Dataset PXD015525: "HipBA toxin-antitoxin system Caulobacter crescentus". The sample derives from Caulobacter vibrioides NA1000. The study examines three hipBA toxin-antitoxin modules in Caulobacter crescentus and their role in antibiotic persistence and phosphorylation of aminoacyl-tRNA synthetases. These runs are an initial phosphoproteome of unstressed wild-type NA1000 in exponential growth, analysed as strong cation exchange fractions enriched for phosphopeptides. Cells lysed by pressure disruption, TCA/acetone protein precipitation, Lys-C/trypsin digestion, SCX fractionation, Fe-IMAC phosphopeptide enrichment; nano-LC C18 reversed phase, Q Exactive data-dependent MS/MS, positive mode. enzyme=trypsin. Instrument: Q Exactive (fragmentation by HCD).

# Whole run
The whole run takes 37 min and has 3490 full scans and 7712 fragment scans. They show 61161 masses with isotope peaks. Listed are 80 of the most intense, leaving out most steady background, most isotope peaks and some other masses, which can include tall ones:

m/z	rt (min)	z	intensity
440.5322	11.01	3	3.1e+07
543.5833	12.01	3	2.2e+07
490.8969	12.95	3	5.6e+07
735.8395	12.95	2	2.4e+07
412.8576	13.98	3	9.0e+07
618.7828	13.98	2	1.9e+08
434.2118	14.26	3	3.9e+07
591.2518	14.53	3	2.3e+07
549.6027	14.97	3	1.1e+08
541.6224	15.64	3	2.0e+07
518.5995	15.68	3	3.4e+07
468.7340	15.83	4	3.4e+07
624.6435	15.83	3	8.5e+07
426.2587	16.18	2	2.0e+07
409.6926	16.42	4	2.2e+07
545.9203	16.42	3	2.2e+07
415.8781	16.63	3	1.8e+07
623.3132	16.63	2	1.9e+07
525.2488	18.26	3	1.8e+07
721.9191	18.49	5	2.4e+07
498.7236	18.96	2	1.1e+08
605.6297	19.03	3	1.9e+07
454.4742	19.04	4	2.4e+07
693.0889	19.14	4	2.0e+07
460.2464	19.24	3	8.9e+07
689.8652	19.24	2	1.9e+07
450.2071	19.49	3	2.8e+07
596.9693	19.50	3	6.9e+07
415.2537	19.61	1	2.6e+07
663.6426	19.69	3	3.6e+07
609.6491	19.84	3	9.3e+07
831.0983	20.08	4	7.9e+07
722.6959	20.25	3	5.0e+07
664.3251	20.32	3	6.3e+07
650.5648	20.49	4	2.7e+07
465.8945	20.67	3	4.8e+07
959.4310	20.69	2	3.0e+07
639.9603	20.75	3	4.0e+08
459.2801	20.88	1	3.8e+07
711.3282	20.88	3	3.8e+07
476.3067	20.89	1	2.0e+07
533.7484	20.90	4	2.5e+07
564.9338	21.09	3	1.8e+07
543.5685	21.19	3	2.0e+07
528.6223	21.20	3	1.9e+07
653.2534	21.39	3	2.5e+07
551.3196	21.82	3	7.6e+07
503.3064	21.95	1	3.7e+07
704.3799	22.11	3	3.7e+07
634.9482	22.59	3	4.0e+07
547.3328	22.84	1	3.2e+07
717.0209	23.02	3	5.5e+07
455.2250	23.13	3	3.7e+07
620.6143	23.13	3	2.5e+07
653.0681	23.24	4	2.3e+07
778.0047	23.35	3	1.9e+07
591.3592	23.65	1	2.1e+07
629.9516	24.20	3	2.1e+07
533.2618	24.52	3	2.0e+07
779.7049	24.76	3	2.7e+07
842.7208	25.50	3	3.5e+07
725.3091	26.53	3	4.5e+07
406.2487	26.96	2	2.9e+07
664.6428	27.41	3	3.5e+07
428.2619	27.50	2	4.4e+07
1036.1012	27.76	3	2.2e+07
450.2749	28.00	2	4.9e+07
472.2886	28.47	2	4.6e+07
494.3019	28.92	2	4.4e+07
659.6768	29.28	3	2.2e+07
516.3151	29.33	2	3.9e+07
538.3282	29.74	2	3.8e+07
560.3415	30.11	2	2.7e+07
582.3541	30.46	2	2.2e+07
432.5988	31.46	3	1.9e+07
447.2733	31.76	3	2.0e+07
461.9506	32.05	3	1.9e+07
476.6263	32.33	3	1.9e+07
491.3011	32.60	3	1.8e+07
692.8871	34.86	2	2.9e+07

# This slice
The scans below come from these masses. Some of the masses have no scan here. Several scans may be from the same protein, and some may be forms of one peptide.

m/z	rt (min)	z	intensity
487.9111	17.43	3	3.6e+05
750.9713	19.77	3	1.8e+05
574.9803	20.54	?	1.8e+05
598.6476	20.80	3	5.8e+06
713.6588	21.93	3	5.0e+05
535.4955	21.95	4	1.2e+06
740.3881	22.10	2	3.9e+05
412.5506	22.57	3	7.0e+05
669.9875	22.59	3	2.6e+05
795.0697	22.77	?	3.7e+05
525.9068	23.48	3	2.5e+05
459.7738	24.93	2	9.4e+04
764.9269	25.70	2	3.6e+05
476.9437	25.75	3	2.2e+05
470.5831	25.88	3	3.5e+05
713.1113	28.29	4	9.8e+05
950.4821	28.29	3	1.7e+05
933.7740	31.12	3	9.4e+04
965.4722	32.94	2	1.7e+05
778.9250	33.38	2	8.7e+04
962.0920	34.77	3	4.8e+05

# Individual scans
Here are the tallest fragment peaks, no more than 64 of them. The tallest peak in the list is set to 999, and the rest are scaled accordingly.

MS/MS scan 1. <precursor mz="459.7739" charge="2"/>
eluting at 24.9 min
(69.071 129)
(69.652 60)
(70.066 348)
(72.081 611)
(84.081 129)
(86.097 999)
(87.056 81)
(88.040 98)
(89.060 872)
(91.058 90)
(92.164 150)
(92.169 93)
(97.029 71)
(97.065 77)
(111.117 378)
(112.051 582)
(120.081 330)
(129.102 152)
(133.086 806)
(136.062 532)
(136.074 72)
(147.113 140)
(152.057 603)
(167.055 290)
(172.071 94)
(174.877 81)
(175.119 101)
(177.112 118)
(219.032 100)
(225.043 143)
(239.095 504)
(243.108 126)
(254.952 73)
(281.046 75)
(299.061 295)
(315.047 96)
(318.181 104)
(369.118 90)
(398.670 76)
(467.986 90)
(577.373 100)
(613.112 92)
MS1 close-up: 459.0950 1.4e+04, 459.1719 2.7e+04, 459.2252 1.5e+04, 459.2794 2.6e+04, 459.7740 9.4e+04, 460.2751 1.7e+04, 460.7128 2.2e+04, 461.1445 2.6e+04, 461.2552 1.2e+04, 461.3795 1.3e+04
Peak identities: 72.081 (immonium V); 84.081 (immonium K-17); 86.097 (immonium L/I); 87.056 (a1); 120.081 (immonium F); 129.102 (y1-18); 147.113 (y1); 172.071 (b2); 243.108 (b3); 318.181 (int(GLF)); 577.373 (y5)
Possible peptides: {"NGAVGLFLK": "probable, 95%"}
From: Ribosomal RNA small subunit methyltransferase G (rsmG, B8GW32)

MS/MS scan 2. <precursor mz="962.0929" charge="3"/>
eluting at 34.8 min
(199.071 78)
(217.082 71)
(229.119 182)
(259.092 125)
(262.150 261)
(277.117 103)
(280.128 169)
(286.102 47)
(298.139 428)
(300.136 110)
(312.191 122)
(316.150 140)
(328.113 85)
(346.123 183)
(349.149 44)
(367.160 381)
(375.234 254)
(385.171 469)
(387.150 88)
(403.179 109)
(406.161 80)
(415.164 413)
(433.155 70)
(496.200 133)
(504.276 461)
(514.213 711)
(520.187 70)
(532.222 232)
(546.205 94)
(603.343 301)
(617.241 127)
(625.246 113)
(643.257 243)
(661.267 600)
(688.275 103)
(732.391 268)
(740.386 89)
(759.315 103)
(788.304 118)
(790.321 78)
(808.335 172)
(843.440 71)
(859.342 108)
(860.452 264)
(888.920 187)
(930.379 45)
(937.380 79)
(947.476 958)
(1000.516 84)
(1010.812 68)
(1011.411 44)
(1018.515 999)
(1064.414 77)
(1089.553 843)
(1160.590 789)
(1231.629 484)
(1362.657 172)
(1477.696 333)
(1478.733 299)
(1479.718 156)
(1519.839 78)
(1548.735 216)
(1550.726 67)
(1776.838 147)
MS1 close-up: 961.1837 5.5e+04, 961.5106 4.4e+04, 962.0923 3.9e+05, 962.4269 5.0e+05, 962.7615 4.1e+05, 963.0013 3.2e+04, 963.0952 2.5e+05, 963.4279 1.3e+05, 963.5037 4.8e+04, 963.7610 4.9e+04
Peak identities: 199.071 (int(SE-18)); 217.082 (int(SE)); 229.119 (b2); 259.092 (int(EE)); 262.150 (y2); 277.117 (int(EF)); 298.139 (b3-18); 300.136 (int(PMA)); 316.150 (b3); 328.113 (int(SEE-18)); 346.123 (int(SEE)); 375.234 (y3); 385.171 (b4-18); 403.179 (b4); 406.161 (int(EEF)); 415.164 (int(PMAD)); 433.155 (int(SSEE)); 504.276 (y4); 514.213 (b5-18); 532.222 (b5); 546.205 (int(PMADM)); 603.343 (y5); 617.241 (int(PMADMA)); 643.257 (b6-18); 661.267 (b6); 732.391 (y6); 790.321 (b7-18); 808.335 (b7); 860.452 (y7); 888.920 (y17^2+); 937.380 (b8); 947.476 (y8); 1000.516 (y9-18); 1018.515 (y9); 1089.553 (y10); 1160.590 (y11); 1231.629 (y12); 1362.657 (y13); 1477.696 (y14); 1548.735 (y15); 1776.838 (y17)
Possible peptides: {"[Formyl]-ISSSEEFEGNPMADMAAAASQEVELSR": "probable, 90%"}
From: TonB accessory protein exbB (exbB, A0A0H3CAE9)

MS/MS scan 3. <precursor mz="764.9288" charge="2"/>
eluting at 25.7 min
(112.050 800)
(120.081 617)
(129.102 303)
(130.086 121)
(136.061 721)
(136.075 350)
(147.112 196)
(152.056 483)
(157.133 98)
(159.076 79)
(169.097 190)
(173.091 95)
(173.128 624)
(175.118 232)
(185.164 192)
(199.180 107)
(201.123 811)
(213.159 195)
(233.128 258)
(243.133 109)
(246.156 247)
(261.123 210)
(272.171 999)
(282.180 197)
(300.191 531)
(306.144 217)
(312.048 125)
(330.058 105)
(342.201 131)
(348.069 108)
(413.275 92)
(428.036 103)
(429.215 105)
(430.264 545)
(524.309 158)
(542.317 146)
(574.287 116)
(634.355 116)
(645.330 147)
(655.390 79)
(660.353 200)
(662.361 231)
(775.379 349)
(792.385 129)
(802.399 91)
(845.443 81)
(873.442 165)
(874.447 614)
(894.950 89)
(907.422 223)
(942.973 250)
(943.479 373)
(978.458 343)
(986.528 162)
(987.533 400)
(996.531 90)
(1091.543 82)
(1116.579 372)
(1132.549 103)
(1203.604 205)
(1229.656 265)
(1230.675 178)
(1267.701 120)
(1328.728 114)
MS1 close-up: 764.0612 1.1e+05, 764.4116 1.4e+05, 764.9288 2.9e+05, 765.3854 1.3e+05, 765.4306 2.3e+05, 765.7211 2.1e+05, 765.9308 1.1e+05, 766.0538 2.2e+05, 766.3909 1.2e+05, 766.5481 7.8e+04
Peak identities: 129.102 (y1-18); 130.086 (y1-17); 147.112 (y1); 173.128 (a2); 201.123 (b2); 282.180 (b3-18); 300.191 (b3); 342.201 (int(VLE)); 413.275 (b4); 429.215 (y8-17^2+); 430.264 (y4); 524.309 (b5-18); 542.317 (b5); 660.353 (y6); 775.379 (y7); 874.447 (y8); 987.533 (y9); 1116.579 (y10); 1229.656 (y11); 1328.728 (y12)
Possible peptides: {"TVVLEIVDTEPSVK": "confident, 99%"}
From: Elongation factor P (efp, B8H1A0)
Looks chimeric with: LISRDPYTGEAIADFAVNDAR (3+, m/z 765.39): 175.118 (y1); 246.156 (y2); 645.330 (y6); 845.443 (b7); 907.422 (y8); 978.458 (y9); 1091.543 (y10); 1203.604 (b11)

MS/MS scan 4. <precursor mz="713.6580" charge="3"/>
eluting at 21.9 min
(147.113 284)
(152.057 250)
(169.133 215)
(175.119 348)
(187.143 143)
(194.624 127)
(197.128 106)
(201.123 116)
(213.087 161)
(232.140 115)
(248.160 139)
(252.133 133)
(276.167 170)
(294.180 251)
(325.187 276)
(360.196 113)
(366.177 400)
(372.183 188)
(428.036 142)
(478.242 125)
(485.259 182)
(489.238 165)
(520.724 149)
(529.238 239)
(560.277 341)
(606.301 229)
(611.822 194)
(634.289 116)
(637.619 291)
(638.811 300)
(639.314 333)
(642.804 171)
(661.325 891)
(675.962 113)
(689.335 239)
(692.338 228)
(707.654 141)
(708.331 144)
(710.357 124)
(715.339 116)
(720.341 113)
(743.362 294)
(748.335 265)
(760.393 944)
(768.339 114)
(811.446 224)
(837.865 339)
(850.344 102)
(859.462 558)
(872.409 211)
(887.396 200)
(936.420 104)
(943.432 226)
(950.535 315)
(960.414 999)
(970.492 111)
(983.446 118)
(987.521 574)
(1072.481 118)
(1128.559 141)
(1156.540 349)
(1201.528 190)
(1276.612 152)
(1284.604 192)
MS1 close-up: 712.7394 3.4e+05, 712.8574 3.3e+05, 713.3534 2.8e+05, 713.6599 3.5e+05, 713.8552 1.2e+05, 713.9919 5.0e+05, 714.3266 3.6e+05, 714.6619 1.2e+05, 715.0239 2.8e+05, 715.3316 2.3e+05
Peak identities: 175.119 (y1); 201.123 (a2); 276.167 (y2); 366.177 (b3); 372.183 (y6^2+); 478.242 (y4); 606.301 (y5); 634.289 (b12^2+); 637.619 (y17^3+); 675.962 (y18^3+); 707.654 (precursor-18^3+); 743.362 (y6); 768.339 (b7); 837.865 (y15^2+); 872.409 (y7); 887.396 (y16^2+); 943.432 (y8); 1072.481 (y9); 1201.528 (y10)
Possible peptides: {"IDHVDGMAVEEAEHQMATR": "confident, 99%"}
From: Dehydrogenase with MaoC-like domain/dehydrogenase with MaoC-like domain (CCNA_03771, A0A0H3CE00)

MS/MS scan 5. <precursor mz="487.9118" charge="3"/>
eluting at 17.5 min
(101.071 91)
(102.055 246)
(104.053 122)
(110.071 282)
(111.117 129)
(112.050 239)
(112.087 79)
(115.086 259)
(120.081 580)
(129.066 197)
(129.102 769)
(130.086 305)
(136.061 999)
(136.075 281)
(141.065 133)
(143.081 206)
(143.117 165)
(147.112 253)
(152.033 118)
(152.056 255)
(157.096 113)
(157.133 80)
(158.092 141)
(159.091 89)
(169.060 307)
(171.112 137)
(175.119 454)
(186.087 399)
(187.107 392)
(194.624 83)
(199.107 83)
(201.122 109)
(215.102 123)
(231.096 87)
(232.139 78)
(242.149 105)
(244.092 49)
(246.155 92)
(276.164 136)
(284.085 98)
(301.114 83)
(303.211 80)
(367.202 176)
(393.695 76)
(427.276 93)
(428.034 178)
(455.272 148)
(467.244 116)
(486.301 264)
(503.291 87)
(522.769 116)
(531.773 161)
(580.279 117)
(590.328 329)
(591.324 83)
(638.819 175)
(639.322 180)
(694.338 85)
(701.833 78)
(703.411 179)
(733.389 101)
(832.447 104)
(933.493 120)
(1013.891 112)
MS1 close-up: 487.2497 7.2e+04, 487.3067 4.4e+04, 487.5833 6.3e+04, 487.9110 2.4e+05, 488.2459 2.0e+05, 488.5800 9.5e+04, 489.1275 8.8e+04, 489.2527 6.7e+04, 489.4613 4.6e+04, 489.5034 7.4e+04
Peak identities: 101.071 (immonium Q); 102.055 (immonium E); 112.087 (immonium R-17); 129.102 (y1-18); 130.086 (y1-17); 147.112 (y1); 158.092 (a2); 169.060 (b2-17); 186.087 (b2); 284.085 (b3-17); 301.114 (b3); 303.211 (y2); 503.291 (y4); 522.769 (y9-18^2+); 531.773 (y9^2+); 590.328 (y5); 638.819 (y11^2+); 639.322 (y11^2+ 13C); 694.338 (y12-17^2+); 703.411 (y6); 832.447 (y7); 933.493 (y8)
Possible peptides: {"GQDVETELSEARK": "confident, 99%"}
From: Ribosomal RNA small subunit methyltransferase G (rsmG, B8GW32)

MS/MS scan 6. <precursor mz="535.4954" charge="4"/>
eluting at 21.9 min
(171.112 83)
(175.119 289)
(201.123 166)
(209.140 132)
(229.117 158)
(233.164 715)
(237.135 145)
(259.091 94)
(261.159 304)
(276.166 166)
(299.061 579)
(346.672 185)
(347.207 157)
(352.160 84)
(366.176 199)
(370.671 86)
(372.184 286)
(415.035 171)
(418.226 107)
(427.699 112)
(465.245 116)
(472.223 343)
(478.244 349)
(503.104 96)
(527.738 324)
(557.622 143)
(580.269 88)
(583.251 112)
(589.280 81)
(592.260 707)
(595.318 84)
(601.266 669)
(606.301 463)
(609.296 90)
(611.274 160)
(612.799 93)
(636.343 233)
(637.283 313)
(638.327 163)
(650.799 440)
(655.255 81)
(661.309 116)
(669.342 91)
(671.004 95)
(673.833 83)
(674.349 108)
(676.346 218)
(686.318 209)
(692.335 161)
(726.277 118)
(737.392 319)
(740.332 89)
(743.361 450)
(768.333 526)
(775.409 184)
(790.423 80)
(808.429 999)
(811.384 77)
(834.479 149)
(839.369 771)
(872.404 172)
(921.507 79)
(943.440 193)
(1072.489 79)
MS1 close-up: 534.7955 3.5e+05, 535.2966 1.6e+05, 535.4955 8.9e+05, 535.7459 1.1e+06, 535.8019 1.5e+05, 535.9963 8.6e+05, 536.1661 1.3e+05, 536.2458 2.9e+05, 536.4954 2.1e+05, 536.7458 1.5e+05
Same neutral mass as scan 4, at another charge and at about the same time. Recurring here: scan 4's y2, y4, y5, y6, y6^2+, y7, y8 and y9.
Peak identities: 171.112 (int(AV)); 175.119 (y1); 201.123 (a2); 209.140 (int(HV-28)); 229.117 (b2); 237.135 (int(HV)); 259.091 (int(EE)); 276.166 (y2); 347.207 (y3); 352.160 (int(DHV)); 366.176 (b3); 372.184 (y6^2+); 427.699 (y7-18^2+); 465.245 (b4); 472.223 (y8^2+); 478.244 (y4); 527.738 (y9-18^2+); 580.269 (b5); 589.280 (y5-17); 592.260 (y10-18^2+); 601.266 (y10^2+); 606.301 (y5); 650.799 (y11^2+); 686.318 (y12^2+); 743.361 (y6); 768.333 (b7); 839.369 (b8); 872.404 (y7); 943.440 (y8); 1072.489 (y9)
Possible peptides: {"IDHVDGMAVEEAEHQMATR": "confident, 99%"}
From: Dehydrogenase with MaoC-like domain/dehydrogenase with MaoC-like domain (CCNA_03771, A0A0H3CE00)

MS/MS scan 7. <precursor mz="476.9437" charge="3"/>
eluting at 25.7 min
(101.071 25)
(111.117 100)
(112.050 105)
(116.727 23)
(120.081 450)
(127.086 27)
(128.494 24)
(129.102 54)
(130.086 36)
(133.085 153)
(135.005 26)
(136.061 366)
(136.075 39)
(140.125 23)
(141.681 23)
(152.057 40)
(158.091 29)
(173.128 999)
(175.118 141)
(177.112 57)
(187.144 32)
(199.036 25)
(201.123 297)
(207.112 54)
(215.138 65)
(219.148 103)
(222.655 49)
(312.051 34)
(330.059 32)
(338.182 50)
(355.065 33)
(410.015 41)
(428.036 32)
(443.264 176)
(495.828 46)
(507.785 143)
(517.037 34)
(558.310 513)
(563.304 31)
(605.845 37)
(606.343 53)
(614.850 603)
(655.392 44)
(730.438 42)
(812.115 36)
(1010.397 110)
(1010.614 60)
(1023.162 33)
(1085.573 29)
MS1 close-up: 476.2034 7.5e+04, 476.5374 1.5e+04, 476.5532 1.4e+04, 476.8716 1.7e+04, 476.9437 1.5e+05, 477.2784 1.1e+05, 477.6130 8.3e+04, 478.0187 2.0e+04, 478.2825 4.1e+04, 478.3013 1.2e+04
Peak identities: 158.091 (y1-17); 173.128 (a2); 175.118 (y1); 187.144 (int(LT-28)); 201.123 (b2); 215.138 (int(LT)); 222.655 (y3^2+); 443.264 (y8^2+); 507.785 (y9^2+); 558.310 (y10^2+); 605.845 (y11-18^2+); 606.343 (y11-17^2+); 614.850 (y11^2+); 655.392 (y5-17)
Possible peptides: {"SLLTEGGVLDRLR": "confident, 99%"}
From: GumN superfamily protein (CCNA_00732, A0A0H3C4G8)

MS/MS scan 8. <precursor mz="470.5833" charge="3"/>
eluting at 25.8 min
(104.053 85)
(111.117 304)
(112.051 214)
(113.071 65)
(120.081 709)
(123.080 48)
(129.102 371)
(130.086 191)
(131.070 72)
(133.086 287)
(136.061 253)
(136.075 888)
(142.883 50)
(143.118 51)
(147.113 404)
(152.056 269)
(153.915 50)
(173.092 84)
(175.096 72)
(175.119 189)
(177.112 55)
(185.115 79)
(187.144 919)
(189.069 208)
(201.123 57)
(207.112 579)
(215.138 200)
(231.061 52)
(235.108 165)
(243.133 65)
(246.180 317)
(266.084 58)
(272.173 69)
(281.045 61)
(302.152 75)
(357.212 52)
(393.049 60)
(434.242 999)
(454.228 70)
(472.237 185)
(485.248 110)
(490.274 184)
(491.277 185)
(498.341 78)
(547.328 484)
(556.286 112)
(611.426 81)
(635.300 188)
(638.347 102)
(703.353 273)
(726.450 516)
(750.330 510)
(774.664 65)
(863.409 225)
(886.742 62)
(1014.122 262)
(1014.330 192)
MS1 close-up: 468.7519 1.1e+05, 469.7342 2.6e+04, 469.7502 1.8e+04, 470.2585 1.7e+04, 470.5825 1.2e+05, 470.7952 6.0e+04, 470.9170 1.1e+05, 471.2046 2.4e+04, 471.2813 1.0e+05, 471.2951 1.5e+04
Peak identities: 104.053 (immonium M); 129.102 (y1-18); 130.086 (y1-17); 136.075 (immonium Y); 147.113 (y1); 246.180 (y2); 302.152 (int(IGM)); 357.212 (b3); 434.242 (y4); 454.228 (b4-18); 472.237 (b4); 547.328 (y5); 635.300 (b5); 750.330 (b6); 863.409 (b7)
Possible peptides: {"KLDDYDLIGMVK": "confident, 99%"}
From: GumN superfamily protein (CCNA_00732, A0A0H3C4G8)

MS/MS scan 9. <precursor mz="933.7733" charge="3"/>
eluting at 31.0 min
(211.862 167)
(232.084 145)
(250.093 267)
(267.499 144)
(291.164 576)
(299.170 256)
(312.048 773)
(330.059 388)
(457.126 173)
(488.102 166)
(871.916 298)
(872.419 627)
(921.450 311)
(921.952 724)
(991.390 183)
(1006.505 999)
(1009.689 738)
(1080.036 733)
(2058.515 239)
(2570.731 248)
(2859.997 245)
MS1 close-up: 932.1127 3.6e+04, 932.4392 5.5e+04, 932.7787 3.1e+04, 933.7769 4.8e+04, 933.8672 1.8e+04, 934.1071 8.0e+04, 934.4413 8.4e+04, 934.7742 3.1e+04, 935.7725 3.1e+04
Peak identities: no assignments
Possible peptides: none found

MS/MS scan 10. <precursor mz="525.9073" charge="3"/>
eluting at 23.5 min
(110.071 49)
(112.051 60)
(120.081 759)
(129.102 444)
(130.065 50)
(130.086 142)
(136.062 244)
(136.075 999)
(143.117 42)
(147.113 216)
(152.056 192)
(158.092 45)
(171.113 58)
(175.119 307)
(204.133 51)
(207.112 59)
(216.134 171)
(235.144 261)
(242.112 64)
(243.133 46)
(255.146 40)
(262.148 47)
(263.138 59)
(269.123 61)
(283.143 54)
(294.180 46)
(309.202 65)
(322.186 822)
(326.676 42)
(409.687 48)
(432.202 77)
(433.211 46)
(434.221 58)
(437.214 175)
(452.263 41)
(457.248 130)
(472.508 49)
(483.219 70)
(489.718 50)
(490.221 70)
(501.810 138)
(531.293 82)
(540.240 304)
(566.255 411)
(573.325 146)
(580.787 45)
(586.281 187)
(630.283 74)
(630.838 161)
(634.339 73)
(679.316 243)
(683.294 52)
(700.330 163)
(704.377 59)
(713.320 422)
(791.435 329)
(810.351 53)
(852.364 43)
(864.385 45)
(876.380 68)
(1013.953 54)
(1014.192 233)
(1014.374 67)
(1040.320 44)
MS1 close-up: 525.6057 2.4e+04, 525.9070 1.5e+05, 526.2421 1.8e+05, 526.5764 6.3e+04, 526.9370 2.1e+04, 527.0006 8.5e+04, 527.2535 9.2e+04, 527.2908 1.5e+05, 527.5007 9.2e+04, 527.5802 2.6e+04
Peak identities: 120.081 (immonium F); 136.075 (immonium Y); 158.092 (y1-17); 175.119 (y1); 216.134 (b2); 269.123 (int(PGN)); 322.186 (y2); 432.202 (b4); 437.214 (y3); 566.255 (y4); 586.281 (b6); 683.294 (b7-17); 700.330 (b7); 713.320 (y5); 876.380 (y6)
Possible peptides: {"SKTDPGNYFEDFR": "confident, 99%"}
From: Dehydrogenase with MaoC-like domain/dehydrogenase with MaoC-like domain (CCNA_03771, A0A0H3CE00)

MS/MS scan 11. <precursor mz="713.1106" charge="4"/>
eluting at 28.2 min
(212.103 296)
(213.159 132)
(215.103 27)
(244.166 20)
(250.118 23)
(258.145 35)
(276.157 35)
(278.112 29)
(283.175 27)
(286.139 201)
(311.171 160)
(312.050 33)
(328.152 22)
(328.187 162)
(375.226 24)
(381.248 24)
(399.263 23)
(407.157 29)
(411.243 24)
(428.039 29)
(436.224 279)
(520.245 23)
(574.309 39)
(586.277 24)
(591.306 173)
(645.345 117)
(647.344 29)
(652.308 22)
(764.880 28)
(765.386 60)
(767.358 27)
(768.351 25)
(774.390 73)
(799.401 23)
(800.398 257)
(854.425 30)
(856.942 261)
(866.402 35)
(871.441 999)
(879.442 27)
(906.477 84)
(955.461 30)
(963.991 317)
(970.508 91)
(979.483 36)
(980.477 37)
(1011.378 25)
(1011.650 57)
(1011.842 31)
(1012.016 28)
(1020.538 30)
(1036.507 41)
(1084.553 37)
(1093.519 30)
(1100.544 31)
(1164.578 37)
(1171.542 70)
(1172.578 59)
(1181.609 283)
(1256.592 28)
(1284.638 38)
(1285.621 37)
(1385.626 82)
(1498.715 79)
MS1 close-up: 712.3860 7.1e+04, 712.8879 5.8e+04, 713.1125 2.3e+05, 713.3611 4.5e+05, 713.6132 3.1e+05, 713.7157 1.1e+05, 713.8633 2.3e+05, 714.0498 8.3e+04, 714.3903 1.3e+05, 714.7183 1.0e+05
Peak identities: 212.103 (int(PN)); 213.159 (int(VI)); 215.103 (int(DV)); 250.118 (int(NY-28)); 258.145 (a3); 278.112 (int(NY)); 286.139 (b3); 311.171 (int(PNV)); 328.187 (int(IDV)); 407.157 (int(NYE)); 411.243 (y3); 436.224 (y7^2+); 574.309 (y4); 591.306 (y10^2+); 645.345 (y5); 774.390 (y6); 871.441 (y7); 970.508 (y8); 1036.507 (b10); 1084.553 (y9); 1164.578 (y10-17); 1181.609 (y10)
Possible peptides: {"GIDVNDVSHVINYELPNVPEAYVHR": "probable, 90%"}
From: DEAD-box ATP-dependent RNA helicase RhpA (CCNA_00878, A0A0H3C5T6)

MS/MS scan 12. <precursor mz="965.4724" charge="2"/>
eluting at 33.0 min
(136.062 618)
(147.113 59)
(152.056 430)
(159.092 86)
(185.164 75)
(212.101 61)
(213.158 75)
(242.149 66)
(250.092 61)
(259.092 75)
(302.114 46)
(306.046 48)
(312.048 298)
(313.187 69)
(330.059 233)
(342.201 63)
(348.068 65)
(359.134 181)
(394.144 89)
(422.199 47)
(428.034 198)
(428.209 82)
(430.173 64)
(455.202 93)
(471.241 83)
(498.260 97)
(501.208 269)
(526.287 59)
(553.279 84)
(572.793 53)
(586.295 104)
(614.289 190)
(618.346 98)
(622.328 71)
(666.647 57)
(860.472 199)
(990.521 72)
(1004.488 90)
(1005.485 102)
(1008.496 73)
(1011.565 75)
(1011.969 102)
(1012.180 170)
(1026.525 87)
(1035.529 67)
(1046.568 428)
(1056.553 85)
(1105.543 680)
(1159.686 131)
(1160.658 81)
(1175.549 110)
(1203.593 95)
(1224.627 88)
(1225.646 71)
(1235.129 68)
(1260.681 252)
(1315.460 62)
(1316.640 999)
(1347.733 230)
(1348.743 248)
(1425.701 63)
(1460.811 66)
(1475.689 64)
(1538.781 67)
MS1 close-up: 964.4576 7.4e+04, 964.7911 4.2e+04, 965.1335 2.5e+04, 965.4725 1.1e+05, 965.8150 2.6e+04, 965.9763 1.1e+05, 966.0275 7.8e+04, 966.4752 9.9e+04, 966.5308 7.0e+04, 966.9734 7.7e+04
Peak identities: 147.113 (y1); 159.092 (immonium W); 359.134 (int(GWD)); 430.173 (int(AGWD)); 501.208 (b5); 553.279 (y10^2+); 586.295 (a6); 614.289 (b6); 622.328 (y5); 1008.496 (y9); 1105.543 (y10); 1316.640 (y12)
Possible peptides: {"AAGWDIPNPPASMFAWAK": "probable, 90%"}
From: Aminotransferase (CCNA_01446, A0A0H3C7C8)
Looks chimeric with: LVEELSTLSVLEAAELSK (2+, m/z 966.04): 213.158 (b2); 342.201 (b3); 471.241 (b4); 618.346 (y6); 860.472 (y8); 1046.568 (y10); 1347.733 (y13); 1460.811 (y14)

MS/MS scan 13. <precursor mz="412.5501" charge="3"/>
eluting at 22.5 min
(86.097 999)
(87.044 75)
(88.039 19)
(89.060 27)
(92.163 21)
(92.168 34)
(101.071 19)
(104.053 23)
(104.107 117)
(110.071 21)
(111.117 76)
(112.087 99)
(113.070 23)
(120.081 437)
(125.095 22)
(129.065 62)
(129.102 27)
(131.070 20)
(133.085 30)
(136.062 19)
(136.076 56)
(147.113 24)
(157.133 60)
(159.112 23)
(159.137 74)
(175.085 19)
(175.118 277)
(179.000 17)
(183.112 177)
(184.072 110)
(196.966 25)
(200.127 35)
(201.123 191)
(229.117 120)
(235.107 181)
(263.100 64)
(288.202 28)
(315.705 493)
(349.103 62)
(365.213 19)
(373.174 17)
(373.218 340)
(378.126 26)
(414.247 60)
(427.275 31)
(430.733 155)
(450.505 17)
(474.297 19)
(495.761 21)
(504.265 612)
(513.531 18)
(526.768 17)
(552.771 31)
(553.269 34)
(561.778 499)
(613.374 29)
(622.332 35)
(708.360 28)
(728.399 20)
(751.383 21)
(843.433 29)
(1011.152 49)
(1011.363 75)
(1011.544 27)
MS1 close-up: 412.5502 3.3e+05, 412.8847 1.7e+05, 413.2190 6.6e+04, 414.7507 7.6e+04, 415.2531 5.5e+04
Peak identities: 86.097 (immonium L/I); 88.039 (immonium D); 112.087 (immonium R-17); 120.081 (immonium F); 175.118 (y1); 201.123 (a2); 229.117 (b2); 235.107 (int(DF-28)); 263.100 (int(DF)); 315.705 (y5^2+); 373.218 (y6^2+); 378.126 (int(DFD)); 427.275 (y3-17); 430.733 (y7^2+); 504.265 (y8^2+); 552.771 (y9-18^2+); 553.269 (y9-17^2+); 561.778 (y9^2+); 613.374 (y5-17); 728.399 (y6-17); 843.433 (y7-17)
Possible peptides: {"LDFDDSVLRR": "confident, 99%"}
From: GumN superfamily protein (CCNA_00732, A0A0H3C4G8)

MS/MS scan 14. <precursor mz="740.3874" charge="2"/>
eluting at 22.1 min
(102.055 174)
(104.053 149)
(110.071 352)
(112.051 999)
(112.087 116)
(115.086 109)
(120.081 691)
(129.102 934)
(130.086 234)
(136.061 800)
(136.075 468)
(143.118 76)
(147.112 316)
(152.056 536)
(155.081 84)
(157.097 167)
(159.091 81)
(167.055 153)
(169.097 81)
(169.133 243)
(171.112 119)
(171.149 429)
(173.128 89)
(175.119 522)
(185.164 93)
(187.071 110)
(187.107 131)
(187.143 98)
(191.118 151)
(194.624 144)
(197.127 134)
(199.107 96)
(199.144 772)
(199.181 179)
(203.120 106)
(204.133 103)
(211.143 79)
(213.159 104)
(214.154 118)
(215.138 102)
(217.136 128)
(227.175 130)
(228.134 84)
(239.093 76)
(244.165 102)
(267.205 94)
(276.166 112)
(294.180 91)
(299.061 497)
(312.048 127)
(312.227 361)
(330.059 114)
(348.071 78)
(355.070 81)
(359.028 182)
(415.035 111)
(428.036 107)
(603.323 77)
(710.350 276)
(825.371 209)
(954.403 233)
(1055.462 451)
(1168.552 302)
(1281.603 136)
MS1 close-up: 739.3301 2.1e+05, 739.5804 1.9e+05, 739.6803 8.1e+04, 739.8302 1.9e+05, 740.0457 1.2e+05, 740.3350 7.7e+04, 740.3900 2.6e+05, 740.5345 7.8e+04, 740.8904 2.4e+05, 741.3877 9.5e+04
Peak identities: 102.055 (immonium E); 112.087 (immonium R-17); 136.075 (immonium Y); 171.149 (a2); 175.119 (y1); 199.144 (b2); 312.227 (b3); 710.350 (y6); 825.371 (y7); 954.403 (y8); 1055.462 (y9); 1168.552 (y10)
Possible peptides: {"VVILTEDGSYVER": "confident, 99%"}
From: Elongation factor P (efp, B8H1A0)

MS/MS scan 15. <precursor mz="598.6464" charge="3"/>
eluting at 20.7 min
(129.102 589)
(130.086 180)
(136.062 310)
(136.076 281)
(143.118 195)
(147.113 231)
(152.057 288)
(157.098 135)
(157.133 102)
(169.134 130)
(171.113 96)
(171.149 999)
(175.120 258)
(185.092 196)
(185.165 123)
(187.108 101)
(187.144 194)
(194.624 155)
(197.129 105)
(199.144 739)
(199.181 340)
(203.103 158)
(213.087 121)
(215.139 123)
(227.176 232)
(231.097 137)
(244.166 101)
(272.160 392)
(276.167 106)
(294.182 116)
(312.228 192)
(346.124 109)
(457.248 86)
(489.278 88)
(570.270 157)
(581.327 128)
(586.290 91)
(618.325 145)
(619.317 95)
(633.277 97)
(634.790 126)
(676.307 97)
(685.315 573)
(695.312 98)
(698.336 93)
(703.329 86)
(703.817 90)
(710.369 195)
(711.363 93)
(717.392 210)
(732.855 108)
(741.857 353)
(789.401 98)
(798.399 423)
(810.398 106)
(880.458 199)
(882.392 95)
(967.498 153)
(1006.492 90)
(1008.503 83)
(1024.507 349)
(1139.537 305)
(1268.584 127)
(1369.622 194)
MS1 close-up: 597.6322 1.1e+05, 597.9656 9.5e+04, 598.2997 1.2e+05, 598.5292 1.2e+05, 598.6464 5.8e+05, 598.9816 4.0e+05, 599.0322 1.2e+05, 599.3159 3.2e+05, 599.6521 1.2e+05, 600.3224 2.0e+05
Relative to scan 14, the neutral mass is about 314.16 Da heavier. Recurring here: that scan's b2 and b3. Shifted by that mass: that scan's y1 to 489.278 (y4 here), y6 to 1024.507 (y9 here), y7 to 1139.537 (y10 here), y8 to 1268.584 (y11 here), y9 to 1369.622 (y12 here).
Peak identities: 136.076 (immonium Y); 171.149 (a2); 187.144 (int(LT-28)); 197.129 (int(LT-18)); 199.144 (b2); 199.181 (int(IL-28)); 203.103 (int(TE-28)); 213.087 (int(TE-18)); 215.139 (int(LT)); 227.176 (int(IL)); 231.097 (int(TE)); 312.228 (b3); 346.124 (int(TED)); 489.278 (y4); 570.270 (y10^2+); 618.325 (y5); 634.790 (y11^2+); 676.307 (y12-18^2+); 685.315 (y12^2+); 717.392 (y6); 732.855 (y13-18^2+); 741.857 (y13^2+); 789.401 (y14-18^2+); 798.399 (y14^2+); 880.458 (y7); 1006.492 (y9-18); 1024.507 (y9); 1139.537 (y10); 1268.584 (y11); 1369.622 (y12)
Possible peptides: {"VVILTEDGSYVERAKD": "confident, 99%"}
From: Elongation factor P (efp, B8H1A0)

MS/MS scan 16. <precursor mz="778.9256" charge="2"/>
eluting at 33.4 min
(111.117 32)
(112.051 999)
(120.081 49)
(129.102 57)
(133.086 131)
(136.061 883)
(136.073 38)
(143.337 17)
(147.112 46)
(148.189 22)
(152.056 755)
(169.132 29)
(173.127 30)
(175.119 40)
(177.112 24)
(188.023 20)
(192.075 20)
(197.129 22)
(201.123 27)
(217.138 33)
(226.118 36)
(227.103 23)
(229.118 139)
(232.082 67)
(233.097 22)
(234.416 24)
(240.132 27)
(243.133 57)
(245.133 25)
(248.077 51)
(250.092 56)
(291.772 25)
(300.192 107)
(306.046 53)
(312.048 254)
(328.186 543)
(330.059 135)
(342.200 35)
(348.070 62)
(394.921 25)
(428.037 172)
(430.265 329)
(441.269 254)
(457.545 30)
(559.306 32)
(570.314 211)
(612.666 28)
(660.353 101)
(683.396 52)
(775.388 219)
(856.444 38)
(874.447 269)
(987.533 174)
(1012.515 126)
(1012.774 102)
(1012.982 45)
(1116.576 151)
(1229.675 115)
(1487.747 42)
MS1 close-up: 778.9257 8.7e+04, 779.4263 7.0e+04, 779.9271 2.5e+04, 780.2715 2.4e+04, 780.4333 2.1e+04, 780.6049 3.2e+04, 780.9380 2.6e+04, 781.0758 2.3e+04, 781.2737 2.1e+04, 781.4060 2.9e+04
Relative to scan 3, this peptide measures about 27.99 Da heavier. The peaks in common include scan 3's y1, y4, y6, y7, y8, y9 and y10. Shifted by that mass: scan 3's b2 to 229.118, b3 to 328.186, b4 to 441.269, b5 to 570.314.
Peak identities: 129.102 (y1-18); 147.112 (y1); 201.123 (a2); 229.118 (b2); 300.192 (a3); 328.186 (b3); 342.200 (int(VLE)); 430.265 (y4); 441.269 (b4); 559.306 (y5); 570.314 (b5); 660.353 (y6); 683.396 (b6); 775.388 (y7); 856.444 (y8-18); 874.447 (y8); 987.533 (y9); 1116.576 (y10)
Possible peptides: {"[Formyl]-TVVLEIVDTEPSVK": "probable, 90%"}
From: Elongation factor P (efp, B8H1A0)

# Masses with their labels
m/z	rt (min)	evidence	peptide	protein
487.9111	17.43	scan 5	GQDVETELSEARK	rsmG
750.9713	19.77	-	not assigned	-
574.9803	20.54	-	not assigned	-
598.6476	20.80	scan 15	VVILTEDGSYVERAKD	efp
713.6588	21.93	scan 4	IDHVDGMAVEEAEHQMATR	Dehydrogenase with MaoC-like domain/dehydrogenase with MaoC-like domain (A0A0H3CE00)
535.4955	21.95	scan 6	IDHVDGMAVEEAEHQMATR	Dehydrogenase with MaoC-like domain/dehydrogenase with MaoC-like domain (A0A0H3CE00)
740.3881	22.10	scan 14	VVILTEDGSYVER	efp
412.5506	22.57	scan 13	LDFDDSVLRR	GumN superfamily protein (A0A0H3C4G8)
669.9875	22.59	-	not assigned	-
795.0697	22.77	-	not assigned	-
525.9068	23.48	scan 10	SKTDPGNYFEDFR	Dehydrogenase with MaoC-like domain/dehydrogenase with MaoC-like domain (A0A0H3CE00)
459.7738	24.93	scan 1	NGAVGLFLK	rsmG
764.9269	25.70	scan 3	TVVLEIVDTEPSVK	efp
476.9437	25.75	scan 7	SLLTEGGVLDRLR	GumN superfamily protein (A0A0H3C4G8)
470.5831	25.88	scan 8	KLDDYDLIGMVK	GumN superfamily protein (A0A0H3C4G8)
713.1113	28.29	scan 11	GIDVNDVSHVINYELPNVPEAYVHR	DEAD-box ATP-dependent RNA helicase RhpA (A0A0H3C5T6)
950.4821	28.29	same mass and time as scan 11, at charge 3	GIDVNDVSHVINYELPNVPEAYVHR	DEAD-box ATP-dependent RNA helicase RhpA (A0A0H3C5T6)
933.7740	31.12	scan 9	not assigned	-
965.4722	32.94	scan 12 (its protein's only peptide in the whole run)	AAGWDIPNPPASMFAWAK	Aminotransferase (A0A0H3C7C8) (rests on one peptide)
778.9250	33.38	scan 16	[Formyl]-TVVLEIVDTEPSVK	efp
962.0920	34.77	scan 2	[Formyl]-ISSSEEFEGNPMADMAAAASQEVELSR	exbB

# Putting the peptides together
- Scans 1 and 5: 2 peptides of Ribosomal RNA small subunit methyltransferase G (rsmG, B8GW32). These scans cover residues 166-187 of its 216 residues.
- Scans 3, 14, 15 and 16: 3 peptides of Elongation factor P (efp, B8H1A0). These scans cover residues 129-142 and 173-188 of its 188 residues.
- Scans 4, 6 and 10: 2 peptides of Dehydrogenase with MaoC-like domain/dehydrogenase with MaoC-like domain (CCNA_03771, A0A0H3CE00). These scans cover residues 2-14 and 204-222 of its 348 residues.
- Scans 7, 8 and 13: 3 peptides of GumN superfamily protein (CCNA_00732, A0A0H3C4G8). These scans cover residues 103-112, 224-235 and 328-340 of its 350 residues.